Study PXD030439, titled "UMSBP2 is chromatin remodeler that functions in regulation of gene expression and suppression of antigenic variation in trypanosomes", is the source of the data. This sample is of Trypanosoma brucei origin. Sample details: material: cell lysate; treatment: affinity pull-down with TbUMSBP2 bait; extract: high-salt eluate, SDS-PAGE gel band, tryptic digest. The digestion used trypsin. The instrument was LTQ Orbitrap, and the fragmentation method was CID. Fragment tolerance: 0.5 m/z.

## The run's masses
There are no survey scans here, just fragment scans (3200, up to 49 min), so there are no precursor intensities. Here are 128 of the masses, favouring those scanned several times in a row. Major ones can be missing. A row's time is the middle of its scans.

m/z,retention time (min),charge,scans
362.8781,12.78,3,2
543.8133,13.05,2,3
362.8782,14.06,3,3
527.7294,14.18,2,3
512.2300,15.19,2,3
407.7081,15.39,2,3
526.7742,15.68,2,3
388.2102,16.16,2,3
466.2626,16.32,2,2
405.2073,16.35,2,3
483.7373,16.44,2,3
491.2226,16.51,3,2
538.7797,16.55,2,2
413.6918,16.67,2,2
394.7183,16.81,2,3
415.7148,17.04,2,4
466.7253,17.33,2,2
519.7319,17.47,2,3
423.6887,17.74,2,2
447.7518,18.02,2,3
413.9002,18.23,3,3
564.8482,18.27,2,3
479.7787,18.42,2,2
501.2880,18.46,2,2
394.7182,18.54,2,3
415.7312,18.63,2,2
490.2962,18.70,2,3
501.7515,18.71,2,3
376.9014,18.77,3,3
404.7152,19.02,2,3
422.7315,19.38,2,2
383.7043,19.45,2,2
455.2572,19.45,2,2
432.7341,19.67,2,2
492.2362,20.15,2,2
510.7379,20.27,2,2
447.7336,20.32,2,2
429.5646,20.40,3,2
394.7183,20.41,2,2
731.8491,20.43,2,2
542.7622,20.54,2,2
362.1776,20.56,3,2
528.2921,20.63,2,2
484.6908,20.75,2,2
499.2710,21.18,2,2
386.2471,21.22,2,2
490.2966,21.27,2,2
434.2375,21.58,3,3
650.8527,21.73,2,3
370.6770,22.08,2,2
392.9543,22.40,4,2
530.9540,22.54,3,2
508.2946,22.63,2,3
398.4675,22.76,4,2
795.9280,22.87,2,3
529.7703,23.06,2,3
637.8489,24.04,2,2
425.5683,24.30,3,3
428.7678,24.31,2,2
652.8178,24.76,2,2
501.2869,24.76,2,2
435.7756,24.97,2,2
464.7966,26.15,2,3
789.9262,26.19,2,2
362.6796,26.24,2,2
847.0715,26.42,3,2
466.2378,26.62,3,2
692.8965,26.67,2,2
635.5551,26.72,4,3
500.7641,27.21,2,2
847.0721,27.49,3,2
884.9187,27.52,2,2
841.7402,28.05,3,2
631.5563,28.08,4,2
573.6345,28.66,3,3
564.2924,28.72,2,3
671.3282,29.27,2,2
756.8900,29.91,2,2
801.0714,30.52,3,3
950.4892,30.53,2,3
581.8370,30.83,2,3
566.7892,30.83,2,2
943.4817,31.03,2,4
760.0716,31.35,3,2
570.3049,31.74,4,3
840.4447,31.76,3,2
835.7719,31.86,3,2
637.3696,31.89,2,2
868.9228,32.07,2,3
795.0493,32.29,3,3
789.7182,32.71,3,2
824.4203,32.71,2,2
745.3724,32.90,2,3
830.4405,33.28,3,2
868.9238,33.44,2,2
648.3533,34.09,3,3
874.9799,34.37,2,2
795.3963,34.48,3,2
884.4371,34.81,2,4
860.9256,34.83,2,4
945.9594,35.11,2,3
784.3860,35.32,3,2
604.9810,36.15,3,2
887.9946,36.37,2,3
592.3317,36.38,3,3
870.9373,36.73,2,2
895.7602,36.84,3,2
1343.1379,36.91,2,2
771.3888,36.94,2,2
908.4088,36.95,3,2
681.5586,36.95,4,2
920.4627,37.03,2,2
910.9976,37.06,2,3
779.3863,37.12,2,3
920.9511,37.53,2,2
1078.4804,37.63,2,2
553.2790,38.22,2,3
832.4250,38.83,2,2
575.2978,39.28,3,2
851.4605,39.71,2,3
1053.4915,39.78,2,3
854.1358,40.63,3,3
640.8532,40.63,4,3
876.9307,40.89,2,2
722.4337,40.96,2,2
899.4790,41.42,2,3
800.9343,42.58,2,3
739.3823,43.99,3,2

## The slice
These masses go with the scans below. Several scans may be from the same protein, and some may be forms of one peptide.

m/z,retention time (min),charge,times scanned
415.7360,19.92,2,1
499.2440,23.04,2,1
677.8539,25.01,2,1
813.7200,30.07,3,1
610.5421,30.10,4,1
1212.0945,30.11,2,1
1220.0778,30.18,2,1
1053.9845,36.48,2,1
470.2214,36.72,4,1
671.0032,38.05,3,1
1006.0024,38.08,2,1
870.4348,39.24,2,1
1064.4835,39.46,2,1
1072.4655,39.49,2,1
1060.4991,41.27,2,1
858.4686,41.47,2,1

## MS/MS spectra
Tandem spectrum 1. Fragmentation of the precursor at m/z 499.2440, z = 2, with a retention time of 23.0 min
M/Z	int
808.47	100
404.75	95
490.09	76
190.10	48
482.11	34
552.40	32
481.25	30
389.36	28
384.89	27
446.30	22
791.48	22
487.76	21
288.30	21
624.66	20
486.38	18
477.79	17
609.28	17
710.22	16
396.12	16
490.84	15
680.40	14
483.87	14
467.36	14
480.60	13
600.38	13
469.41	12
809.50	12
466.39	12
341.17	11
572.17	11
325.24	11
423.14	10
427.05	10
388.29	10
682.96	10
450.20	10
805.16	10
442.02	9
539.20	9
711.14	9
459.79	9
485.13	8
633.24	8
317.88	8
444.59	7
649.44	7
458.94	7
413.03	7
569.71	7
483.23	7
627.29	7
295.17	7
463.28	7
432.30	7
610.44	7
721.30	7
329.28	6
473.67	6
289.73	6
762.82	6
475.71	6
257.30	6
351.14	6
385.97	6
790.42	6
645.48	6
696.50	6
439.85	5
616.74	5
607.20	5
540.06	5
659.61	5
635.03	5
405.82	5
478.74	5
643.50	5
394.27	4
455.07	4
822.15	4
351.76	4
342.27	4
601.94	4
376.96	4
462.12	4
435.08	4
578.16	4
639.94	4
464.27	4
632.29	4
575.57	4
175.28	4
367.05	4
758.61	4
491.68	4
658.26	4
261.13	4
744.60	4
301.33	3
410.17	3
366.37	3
Sequence: (ac)-M(ox)QQYTLR (confident, 99%)
Protein: RNA-binding protein, putative (30M24.225, Q586R7)
Ions assigned: y1 at 175.28 | b1 at 190.10 | y2 at 288.30 | y3 at 389.36 | y6^2+ at 404.75 | b3 at 446.30 | p-H2O^2+ at 490.09 | y4 at 552.40 | b4 at 609.28 | b4 iso1 at 610.44 | y5 at 680.40 | b5 at 710.22 | b5 iso1 at 711.14 | y6-H2O at 790.42 | y6-NH3 at 791.48 | y6 at 808.47 | y6 iso1 at 809.50

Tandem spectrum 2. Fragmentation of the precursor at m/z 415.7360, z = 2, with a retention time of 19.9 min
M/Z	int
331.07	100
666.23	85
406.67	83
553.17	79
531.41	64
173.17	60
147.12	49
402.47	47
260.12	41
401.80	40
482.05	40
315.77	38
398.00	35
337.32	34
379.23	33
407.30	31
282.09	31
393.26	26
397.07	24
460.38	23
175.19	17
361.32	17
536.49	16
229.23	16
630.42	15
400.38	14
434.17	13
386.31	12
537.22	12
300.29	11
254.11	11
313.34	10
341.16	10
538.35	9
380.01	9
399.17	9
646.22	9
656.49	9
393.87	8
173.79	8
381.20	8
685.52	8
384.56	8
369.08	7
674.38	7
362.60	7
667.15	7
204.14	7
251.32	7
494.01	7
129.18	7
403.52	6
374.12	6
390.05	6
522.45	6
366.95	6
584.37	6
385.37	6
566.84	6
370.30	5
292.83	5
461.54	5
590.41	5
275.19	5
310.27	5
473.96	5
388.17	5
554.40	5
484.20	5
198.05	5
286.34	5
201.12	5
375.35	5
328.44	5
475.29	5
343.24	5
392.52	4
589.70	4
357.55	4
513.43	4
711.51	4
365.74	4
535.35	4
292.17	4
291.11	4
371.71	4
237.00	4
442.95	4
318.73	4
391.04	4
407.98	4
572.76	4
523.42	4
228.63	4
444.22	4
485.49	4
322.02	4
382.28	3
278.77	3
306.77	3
Sequence: EAVEAALK (confident, 99%)
Protein: RNA-binding protein, putative (30M24.225, Q586R7)
Ions assigned: y1 at 147.12 | a2 at 173.17 | b2 at 201.12 | y2 at 260.12 | b3-H2O at 282.09 | b3 at 300.29 | y3-H2O at 313.34 | y6^2+ at 315.77 | y3 at 331.07 | y4 at 402.47 | y4 iso1 at 403.52 | p-H2O^2+ at 406.67 | y5 at 531.41 | y6 at 630.42

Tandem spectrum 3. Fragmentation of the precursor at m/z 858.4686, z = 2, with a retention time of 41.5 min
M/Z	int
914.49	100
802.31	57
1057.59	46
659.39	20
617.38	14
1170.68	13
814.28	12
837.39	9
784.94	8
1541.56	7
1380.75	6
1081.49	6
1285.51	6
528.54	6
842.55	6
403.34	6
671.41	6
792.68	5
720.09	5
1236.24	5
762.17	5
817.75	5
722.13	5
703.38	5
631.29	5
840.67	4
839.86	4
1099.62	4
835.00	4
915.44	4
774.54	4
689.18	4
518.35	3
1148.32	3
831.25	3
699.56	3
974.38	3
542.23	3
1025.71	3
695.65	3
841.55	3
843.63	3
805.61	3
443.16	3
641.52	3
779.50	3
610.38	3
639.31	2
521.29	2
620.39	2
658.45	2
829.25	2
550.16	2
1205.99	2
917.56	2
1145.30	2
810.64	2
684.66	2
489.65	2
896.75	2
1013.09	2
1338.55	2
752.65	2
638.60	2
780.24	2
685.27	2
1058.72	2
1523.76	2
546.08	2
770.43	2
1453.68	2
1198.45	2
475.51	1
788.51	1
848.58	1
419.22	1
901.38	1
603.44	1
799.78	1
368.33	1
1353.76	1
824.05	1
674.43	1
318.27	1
Sequence: AVFLDLE(me)PTVVDEVR (probable, 90%)
Protein: Tubulin alpha chain (TB927.1.2340, Q4GYY5)
Ions assigned: y5 at 617.38 | a6 at 631.29 | b6-H2O at 641.52 | b6 at 659.39 | a7 at 774.54 | b7 at 802.31 | y14-H2O^2+ at 814.28 | y8 at 914.49 | y8 iso1 at 915.44 | y9 at 1057.59 | y9 iso1 at 1058.72 | b10-H2O at 1081.49 | b10 at 1099.62 | y10 at 1170.68 | y12-H2O at 1380.75

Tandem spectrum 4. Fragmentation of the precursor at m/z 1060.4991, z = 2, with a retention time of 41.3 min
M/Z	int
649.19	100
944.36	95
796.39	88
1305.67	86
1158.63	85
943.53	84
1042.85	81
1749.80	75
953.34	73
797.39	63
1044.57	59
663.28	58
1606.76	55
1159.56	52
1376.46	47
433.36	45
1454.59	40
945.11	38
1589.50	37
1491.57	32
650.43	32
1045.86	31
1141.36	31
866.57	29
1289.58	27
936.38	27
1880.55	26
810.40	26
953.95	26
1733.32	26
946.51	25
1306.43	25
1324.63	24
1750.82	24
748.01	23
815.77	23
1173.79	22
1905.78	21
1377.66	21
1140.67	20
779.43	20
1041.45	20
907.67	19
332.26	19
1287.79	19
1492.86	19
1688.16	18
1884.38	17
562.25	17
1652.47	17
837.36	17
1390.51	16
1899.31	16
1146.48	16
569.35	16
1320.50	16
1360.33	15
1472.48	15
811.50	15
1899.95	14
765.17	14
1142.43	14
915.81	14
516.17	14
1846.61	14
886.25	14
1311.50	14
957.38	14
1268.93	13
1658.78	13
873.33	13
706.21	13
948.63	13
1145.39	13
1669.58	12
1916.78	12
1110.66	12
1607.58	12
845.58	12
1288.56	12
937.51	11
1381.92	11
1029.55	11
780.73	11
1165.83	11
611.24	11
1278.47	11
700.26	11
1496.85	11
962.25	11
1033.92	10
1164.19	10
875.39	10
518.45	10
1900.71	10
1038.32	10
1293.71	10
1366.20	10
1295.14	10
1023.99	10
Sequence: TIGVE(me)DDAFNTFFSETGAGK (probable, 85%)
Protein: Tubulin alpha chain (TB927.1.2340, Q4GYY5)
Ions assigned: y4 at 332.26 | y5 at 433.36 | y6 at 562.25 | y7 at 649.19 | y8-NH3 at 779.43 | y8 at 796.39 | y16^2+ at 875.39 | y9 at 943.53 | y18^2+ at 953.34 | y10 at 1044.57 | y11 at 1158.63 | y11 iso1 at 1159.56 | y12 at 1305.67 | b12 at 1324.63 | y14 at 1491.57 | y15 at 1606.76 | y15 iso1 at 1607.58 | y16 at 1749.80 | y16 iso1 at 1750.82 | b18-NH3 at 1899.95 | y18 at 1905.78 | b18 at 1916.78

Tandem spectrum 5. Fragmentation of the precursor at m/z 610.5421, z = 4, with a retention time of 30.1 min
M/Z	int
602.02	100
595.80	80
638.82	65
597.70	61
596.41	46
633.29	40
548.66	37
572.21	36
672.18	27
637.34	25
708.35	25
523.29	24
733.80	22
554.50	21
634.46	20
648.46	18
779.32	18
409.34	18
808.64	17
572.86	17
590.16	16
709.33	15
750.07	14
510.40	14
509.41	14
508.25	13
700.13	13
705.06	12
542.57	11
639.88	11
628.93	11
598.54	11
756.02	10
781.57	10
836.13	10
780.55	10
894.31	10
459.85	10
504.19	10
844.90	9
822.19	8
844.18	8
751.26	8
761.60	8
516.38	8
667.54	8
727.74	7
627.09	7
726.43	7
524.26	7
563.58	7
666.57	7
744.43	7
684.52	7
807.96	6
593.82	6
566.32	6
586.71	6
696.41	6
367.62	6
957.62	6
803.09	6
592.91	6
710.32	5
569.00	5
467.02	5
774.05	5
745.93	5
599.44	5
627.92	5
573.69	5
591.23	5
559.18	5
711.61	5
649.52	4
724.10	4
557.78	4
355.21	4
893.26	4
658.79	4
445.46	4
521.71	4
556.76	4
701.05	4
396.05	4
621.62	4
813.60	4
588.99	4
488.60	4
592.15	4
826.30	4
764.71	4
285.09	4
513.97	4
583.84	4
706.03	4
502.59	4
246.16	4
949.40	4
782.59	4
Sequence: QLFHPEQLISGKEDAANNYAR, carrying a calcium ion in place of two protons (+37.947 Da) at an undetermined site (probable, 90%)
Protein: Tubulin alpha chain (TB927.1.2340, Q4GYY5)
Ions assigned: y2 at 246.16 | y3 at 409.34 | b7^2+ at 459.85 | b4-H2O or y14^3+ at 508.25 | y4 at 523.29 | y4 iso1 at 524.26 | b9^2+ at 572.86 | y11-H2O^2+ or b16-H2O^3+ at 595.80 | b16^3+ at 602.02 | y5 at 637.34 | y17^3+ at 638.82 | y12^2+ at 648.46 | y13^2+ at 705.06 | y6 at 708.35 | y6 iso1 at 709.33 | b20^3+ at 756.02 | y14^2+ at 761.60 | y7 at 779.32 | y8 at 894.31

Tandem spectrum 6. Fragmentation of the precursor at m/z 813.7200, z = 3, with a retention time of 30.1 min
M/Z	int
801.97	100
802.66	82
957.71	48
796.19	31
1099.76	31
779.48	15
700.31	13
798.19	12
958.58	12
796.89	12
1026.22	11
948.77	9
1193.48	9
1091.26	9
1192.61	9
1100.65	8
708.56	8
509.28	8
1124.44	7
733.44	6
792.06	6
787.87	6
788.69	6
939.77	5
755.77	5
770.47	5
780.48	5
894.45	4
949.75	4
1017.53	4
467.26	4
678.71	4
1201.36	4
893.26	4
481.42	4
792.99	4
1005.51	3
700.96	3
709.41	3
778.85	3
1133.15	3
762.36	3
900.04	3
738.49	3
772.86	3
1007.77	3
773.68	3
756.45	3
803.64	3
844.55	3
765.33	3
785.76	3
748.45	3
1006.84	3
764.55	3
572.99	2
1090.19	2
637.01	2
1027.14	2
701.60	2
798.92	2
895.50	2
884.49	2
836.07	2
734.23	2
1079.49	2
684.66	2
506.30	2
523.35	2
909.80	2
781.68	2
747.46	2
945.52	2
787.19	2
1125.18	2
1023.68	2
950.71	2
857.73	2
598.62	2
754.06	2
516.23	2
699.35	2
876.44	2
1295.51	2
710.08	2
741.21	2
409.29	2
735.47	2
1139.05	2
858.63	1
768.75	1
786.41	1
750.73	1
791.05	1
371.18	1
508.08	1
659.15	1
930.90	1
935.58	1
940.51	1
Sequence: unidentified

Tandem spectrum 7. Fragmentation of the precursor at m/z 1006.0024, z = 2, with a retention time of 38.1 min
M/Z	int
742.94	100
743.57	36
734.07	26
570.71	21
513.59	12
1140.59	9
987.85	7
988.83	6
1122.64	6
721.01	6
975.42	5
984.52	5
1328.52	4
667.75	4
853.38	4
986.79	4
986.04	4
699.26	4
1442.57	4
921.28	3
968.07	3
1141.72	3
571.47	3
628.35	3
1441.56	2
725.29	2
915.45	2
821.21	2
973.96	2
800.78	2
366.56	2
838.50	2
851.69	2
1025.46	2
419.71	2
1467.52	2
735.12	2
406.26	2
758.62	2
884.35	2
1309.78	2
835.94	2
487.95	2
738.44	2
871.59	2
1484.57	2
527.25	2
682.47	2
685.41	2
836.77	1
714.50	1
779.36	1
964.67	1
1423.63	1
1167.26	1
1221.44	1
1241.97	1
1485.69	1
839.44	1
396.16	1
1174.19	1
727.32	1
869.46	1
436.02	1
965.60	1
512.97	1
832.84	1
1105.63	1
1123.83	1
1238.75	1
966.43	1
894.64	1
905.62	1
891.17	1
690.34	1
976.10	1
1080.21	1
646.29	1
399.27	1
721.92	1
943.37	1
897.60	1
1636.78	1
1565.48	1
Sequence: VAGLADGTADDAVREFFTR (confident, 99%)
Protein: RNA-binding protein, putative (30M24.225, Q586R7)
Ions assigned: y9^2+ at 570.71 | y10^2+ at 628.35 | y5 at 699.26 | y13-H2O^2+ at 734.07 | y13^2+ at 742.94 | y6-NH3 at 838.50 | y6-NH3 iso1 at 839.44 | b10-H2O at 853.38 | y9-H2O at 1122.64 | y9-H2O iso1 at 1123.83 | y9 at 1140.59 | y9 iso1 at 1141.72 | b15 at 1441.56

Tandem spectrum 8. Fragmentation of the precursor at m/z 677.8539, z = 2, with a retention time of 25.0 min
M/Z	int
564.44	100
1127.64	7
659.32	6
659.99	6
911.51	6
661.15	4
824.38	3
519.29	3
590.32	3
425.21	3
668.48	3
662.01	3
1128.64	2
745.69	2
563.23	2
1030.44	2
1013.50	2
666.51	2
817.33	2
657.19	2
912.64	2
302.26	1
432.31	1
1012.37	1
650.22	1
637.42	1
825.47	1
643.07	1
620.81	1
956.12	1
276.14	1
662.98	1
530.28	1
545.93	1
Sequence: EVLTSYAASGVEK via the M+1 peak (probable, 90%)
Ions assigned: b4-H2O at 425.21 | y5 at 519.29 | y6 at 590.32 | p-H2O^2+ at 668.48 | y8 at 824.38 | y8 iso1 at 825.47 | y9 at 911.51 | y9 iso1 at 912.64

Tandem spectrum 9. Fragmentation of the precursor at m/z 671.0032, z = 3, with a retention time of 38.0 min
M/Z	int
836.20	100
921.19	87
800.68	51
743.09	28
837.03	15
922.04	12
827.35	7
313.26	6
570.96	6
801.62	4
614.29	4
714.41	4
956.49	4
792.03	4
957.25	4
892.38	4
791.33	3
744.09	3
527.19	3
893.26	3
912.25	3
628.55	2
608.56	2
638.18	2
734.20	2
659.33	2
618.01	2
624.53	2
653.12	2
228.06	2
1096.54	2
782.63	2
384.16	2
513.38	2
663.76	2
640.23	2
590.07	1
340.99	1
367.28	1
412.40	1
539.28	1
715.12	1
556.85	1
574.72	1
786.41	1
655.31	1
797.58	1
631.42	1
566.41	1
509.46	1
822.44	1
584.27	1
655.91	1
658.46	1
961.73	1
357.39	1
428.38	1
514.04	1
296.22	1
Same neutral mass as scan 7, at another charge and at about the same time. The peaks in common include scan 7's y9^2+, y10^2+ and y13^2+.
Sequence: VAGLADGTADDAVREFFTR (confident, 99%)
Protein: RNA-binding protein, putative (30M24.225, Q586R7)
Ions assigned: a4 at 313.26 | b6 at 527.19 | y9^2+ at 570.96 | y10^2+ at 628.55 | y18^3+ at 638.18 | y12^2+ at 714.41 | y13^2+ at 743.09 | y14-H2O^2+ at 791.33 | y14^2+ at 800.68 | y15^2+ at 836.20 | y16^2+ at 892.38 | y17^2+ at 921.19 | y18^2+ at 956.49

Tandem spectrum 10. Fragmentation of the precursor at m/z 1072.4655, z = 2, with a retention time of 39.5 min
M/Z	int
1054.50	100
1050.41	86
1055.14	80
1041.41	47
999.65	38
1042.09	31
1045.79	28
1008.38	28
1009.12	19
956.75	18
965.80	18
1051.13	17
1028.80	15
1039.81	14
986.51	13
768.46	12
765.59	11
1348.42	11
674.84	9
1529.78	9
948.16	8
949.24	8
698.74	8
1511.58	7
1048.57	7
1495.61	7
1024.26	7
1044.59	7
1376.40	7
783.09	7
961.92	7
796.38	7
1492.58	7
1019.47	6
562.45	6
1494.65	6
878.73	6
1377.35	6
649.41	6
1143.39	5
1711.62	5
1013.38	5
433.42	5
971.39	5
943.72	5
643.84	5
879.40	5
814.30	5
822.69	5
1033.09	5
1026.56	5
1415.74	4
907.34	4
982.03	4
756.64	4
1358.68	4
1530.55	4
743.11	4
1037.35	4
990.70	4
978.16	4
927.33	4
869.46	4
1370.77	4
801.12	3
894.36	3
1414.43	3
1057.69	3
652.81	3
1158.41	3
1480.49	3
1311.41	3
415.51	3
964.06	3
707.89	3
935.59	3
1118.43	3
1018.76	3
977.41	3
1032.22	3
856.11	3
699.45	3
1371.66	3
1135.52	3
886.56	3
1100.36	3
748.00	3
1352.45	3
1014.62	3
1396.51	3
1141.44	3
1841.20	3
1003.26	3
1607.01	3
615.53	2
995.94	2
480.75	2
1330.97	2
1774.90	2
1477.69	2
Relative to scan 4, this peptide measures about 23.93 Da heavier. The peaks in common include scan 4's y5, y6, y7, y8, y9 and y10. Moved by the same mass: scan 4's b12 to 1348.42.
Sequence: TIGVEDDAFNTFFSETGAGK + a calcium ion in place of two protons (+37.947 Da) (site open) (probable, 90%)
Protein: Tubulin alpha chain (TB927.1.2340, Q4GYY5)
Ions assigned: y5 at 433.42 | y6 at 562.45 | b6 at 615.53 | y7 at 649.41 | y14^2+ at 765.59 | b7 at 768.46 | y8 at 796.38 | y9 at 943.72 | y18-H2O^2+ at 956.75 | y18^2+ at 965.80 | b9 at 986.51 | y10-H2O at 1026.56 | y10 at 1044.59 | b12 at 1348.42 | y13-H2O at 1358.68 | b13-H2O at 1477.69 | b13 at 1495.61 | y14 at 1529.78

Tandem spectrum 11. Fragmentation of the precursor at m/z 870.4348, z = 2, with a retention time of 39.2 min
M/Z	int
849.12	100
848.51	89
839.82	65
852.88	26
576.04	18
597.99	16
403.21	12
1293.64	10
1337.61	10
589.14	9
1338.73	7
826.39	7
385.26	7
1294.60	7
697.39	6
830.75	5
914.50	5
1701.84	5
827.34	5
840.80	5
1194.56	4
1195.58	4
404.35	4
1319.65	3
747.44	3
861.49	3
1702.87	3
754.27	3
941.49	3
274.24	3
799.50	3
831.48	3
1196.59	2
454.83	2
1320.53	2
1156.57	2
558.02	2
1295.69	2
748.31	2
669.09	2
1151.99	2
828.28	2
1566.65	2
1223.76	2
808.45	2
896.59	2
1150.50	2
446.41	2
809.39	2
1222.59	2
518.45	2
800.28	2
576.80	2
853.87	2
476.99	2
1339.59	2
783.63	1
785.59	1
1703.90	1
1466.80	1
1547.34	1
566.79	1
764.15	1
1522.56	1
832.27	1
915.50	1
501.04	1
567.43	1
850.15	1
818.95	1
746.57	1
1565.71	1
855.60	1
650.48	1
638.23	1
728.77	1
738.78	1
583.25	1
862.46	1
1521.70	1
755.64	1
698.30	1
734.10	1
Sequence: none found

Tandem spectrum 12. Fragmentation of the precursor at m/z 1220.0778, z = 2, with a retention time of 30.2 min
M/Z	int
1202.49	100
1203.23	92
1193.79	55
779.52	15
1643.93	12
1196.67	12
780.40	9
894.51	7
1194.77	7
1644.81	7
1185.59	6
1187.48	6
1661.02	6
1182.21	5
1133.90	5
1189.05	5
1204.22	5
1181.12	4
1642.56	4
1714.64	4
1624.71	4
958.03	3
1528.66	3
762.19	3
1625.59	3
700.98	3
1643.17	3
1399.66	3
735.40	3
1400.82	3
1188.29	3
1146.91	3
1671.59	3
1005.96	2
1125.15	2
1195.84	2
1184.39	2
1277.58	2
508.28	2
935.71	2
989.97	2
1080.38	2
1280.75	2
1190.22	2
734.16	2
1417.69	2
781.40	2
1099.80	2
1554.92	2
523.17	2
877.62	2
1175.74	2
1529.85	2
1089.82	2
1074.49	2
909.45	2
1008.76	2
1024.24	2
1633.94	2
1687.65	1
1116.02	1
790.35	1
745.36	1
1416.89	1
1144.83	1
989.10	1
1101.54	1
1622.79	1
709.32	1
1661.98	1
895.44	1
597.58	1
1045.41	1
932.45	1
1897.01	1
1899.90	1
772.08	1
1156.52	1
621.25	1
Sequence: none found

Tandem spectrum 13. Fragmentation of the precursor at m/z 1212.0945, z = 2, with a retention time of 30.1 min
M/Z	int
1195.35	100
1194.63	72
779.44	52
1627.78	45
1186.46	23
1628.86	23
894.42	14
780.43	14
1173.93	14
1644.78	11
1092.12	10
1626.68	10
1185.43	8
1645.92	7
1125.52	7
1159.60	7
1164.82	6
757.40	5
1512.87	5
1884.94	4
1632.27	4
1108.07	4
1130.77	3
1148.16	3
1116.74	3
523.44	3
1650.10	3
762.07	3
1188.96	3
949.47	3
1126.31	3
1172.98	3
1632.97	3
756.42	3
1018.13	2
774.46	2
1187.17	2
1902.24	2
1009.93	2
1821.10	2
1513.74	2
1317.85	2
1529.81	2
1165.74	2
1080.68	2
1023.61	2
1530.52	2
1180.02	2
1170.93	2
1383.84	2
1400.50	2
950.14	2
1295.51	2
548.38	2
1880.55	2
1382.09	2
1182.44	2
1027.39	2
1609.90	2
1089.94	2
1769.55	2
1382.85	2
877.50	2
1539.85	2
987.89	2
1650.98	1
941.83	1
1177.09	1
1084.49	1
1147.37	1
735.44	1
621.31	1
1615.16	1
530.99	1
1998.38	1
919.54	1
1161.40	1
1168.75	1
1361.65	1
Compared with scan 5, the neutral mass is about 15.96 Da lighter. Shared peaks include that scan's y4, y7 and y8.
Sequence: QLFHPEQLISGKEDAANNYAR with a sodium ion in place of a proton (+21.982 Da) (unlocalised) (probable, 90%)
Protein: Tubulin alpha chain (TB927.1.2340, Q4GYY5)
Ions assigned: y4 at 523.44 | b6-H2O at 756.42 | b6-NH3 at 757.40 | b6 at 774.46 | y7 at 779.44 | y7 iso1 at 780.43 | y8 at 894.42 | y17^2+ at 949.47 | y18^2+ at 1018.13 | y20^2+ at 1148.16 | b13-NH3 at 1512.87 | b13-NH3 iso1 at 1513.74 | b13 at 1529.81 | b14-H2O at 1626.68 | b14-NH3 at 1627.78 | b14-NH3 iso1 at 1628.86 | y15-NH3 at 1632.97 | b14 at 1644.78 | b14 iso1 at 1645.92

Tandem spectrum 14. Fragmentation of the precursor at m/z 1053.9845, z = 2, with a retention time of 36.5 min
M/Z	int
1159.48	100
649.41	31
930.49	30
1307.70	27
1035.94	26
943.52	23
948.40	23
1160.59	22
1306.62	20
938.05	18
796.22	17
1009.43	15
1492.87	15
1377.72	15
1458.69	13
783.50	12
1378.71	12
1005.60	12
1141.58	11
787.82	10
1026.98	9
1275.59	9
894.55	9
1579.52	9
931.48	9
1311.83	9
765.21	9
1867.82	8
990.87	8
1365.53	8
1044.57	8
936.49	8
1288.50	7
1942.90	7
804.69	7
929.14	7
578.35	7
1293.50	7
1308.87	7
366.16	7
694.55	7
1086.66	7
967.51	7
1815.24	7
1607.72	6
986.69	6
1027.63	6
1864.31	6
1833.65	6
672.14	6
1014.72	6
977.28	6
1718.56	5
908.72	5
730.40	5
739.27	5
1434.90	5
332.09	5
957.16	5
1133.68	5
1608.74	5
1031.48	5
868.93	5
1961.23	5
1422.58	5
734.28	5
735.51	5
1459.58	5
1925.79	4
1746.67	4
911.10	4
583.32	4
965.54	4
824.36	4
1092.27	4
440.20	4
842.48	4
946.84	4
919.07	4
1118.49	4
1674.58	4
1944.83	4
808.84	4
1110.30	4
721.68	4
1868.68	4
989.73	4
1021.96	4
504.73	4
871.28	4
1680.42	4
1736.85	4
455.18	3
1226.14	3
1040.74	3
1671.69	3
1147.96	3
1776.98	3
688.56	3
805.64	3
Against scan 4, the neutral mass is about 13.03 Da lighter. Recurring here: that scan's y4, y7, y9 and y10. Shifted by that mass, divided by the ion's charge: scan 4's y16 to 1736.85, y16^2+ to 868.93.
Sequence: TIGVEDDAFN(deam)TFFSETGAGK (confident, 98%)
Protein: Tubulin alpha chain (TB927.1.2340, Q4GYY5)
Ions assigned: y4 at 332.09 | y7 at 649.41 | b7 at 730.40 | b8-H2O at 783.50 | y16^2+ at 868.93 | b9-H2O at 930.49 | b9-H2O iso1 at 931.48 | y18-H2O^2+ at 938.05 | y9 at 943.52 | b9 at 948.40 | y10 at 1044.57 | y11-H2O at 1141.58 | y11 at 1159.48 | y11 iso1 at 1160.59 | y12 at 1306.62 | y13 at 1377.72 | y13 iso1 at 1378.71 | b13 at 1458.69 | b13 iso1 at 1459.58 | y14 at 1492.87 | y15 at 1607.72 | y15 iso1 at 1608.74 | y16 at 1736.85 | b19-H2O at 1942.90

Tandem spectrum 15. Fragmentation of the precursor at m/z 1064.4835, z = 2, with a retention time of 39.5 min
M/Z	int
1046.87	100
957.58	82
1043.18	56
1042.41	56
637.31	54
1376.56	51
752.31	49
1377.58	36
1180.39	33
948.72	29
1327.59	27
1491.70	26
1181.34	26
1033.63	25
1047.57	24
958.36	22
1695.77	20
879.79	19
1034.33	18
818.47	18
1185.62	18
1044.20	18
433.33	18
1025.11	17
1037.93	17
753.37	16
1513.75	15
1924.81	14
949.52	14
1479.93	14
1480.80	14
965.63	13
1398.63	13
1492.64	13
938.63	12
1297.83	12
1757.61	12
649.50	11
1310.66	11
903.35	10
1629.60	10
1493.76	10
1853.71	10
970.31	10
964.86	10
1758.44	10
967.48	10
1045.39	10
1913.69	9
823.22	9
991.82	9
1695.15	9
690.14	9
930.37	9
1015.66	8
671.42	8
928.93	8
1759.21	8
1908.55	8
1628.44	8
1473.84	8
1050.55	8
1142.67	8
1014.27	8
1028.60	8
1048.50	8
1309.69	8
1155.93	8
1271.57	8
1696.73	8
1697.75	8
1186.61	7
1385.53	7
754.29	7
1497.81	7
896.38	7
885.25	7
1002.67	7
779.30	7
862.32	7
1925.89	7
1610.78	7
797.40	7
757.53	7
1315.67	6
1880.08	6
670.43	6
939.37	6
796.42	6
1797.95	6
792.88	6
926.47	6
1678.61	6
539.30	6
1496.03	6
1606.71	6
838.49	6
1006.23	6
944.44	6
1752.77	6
Compared with scan 4, the neutral mass is about 7.97 Da heavier. Shared peaks include scan 4's y5, y8, y14 and y15. Moved by the same mass, divided by the ion's charge: scan 4's b18 to 1924.81, y16 to 1757.61, y18 to 1913.69, y18^2+ to 957.58.
Sequence: TIGVEDDAFNTFFSETGAGK with a sodium ion in place of a proton (+21.982 Da) (unlocalised) (probable, 90%)
Protein: Tubulin alpha chain (TB927.1.2340, Q4GYY5)
Ions assigned: y5 at 433.33 | b6 at 637.31 | b7 at 752.31 | b7 iso1 at 753.37 | y8-NH3 at 779.30 | y8 at 796.42 | y9-NH3 at 926.47 | y17^2+ at 928.93 | y18^2+ at 957.58 | b9 at 970.31 | b11 at 1185.62 | b11 iso1 at 1186.61 | b12-NH3 at 1315.67 | y13 at 1376.56 | y13 iso1 at 1377.58 | y14-H2O at 1473.84 | y14 at 1491.70 | y14 iso1 at 1492.64 | y15 at 1606.71 | b15 at 1695.77 | b15 iso1 at 1696.73 | y16 at 1757.61 | y16 iso1 at 1758.44 | b17 at 1853.71 | y18 at 1913.69 | b18 at 1924.81 | b18 iso1 at 1925.89

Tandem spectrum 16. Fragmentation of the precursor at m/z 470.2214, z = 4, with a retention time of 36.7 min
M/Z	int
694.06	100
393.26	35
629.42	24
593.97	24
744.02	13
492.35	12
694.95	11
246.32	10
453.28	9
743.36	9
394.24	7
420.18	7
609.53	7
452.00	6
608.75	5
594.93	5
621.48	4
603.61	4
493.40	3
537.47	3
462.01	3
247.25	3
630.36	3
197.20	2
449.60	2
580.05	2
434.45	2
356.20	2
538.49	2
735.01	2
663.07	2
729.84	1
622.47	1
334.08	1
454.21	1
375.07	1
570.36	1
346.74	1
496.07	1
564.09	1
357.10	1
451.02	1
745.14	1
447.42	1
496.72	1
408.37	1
Sequence: unassigned

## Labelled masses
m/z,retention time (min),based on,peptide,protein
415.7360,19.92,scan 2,EAVEAALK,30M24.225
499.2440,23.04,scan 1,(ac)-M(ox)QQYTLR,30M24.225
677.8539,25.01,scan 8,EVLTSYAASGVEK via the M+1 peak,-
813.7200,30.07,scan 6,unassigned,-
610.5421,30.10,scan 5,"QLFHPEQLISGKEDAANNYAR, carrying a calcium ion in place of two protons (+37.947 Da) at an undetermined site",Tubulin alpha chain (Q4GYY5)
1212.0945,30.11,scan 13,"QLFHPEQLISGKEDAANNYAR and a sodium ion in place of a proton (+21.982 Da), position not fixed by the fragments",Tubulin alpha chain (Q4GYY5)
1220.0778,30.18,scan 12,unassigned,-
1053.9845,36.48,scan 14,TIGVEDDAFN(deam)TFFSETGAGK,Tubulin alpha chain (Q4GYY5)
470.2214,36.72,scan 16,unassigned,-
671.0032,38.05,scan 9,VAGLADGTADDAVREFFTR,30M24.225
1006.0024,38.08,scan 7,VAGLADGTADDAVREFFTR,30M24.225
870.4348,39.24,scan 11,unassigned,-
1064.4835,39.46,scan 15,"TIGVEDDAFNTFFSETGAGK, carrying a sodium ion in place of a proton (+21.982 Da) at an undetermined site",Tubulin alpha chain (Q4GYY5)
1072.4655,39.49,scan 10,TIGVEDDAFNTFFSETGAGK with a calcium ion in place of two protons (+37.947 Da); the site is not settled,Tubulin alpha chain (Q4GYY5)
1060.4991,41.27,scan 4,TIGVE(me)DDAFNTFFSETGAGK,Tubulin alpha chain (Q4GYY5)
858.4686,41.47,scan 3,AVFLDLE(me)PTVVDEVR,Tubulin alpha chain (Q4GYY5)

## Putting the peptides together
- Scans 1, 2, 7 and 9: 3 peptides of RNA-binding protein, putative (30M24.225, Q586R7). These scans cover residues 1-26 and 171-178 of its 441 residues.
- Scans 3, 4, 5, 10, 13, 14 and 15: 3 peptides of Tubulin alpha chain (TB927.1.2340, Q4GYY5). These scans cover residues 41-60, 65-79 and 85-105 of its 451 residues.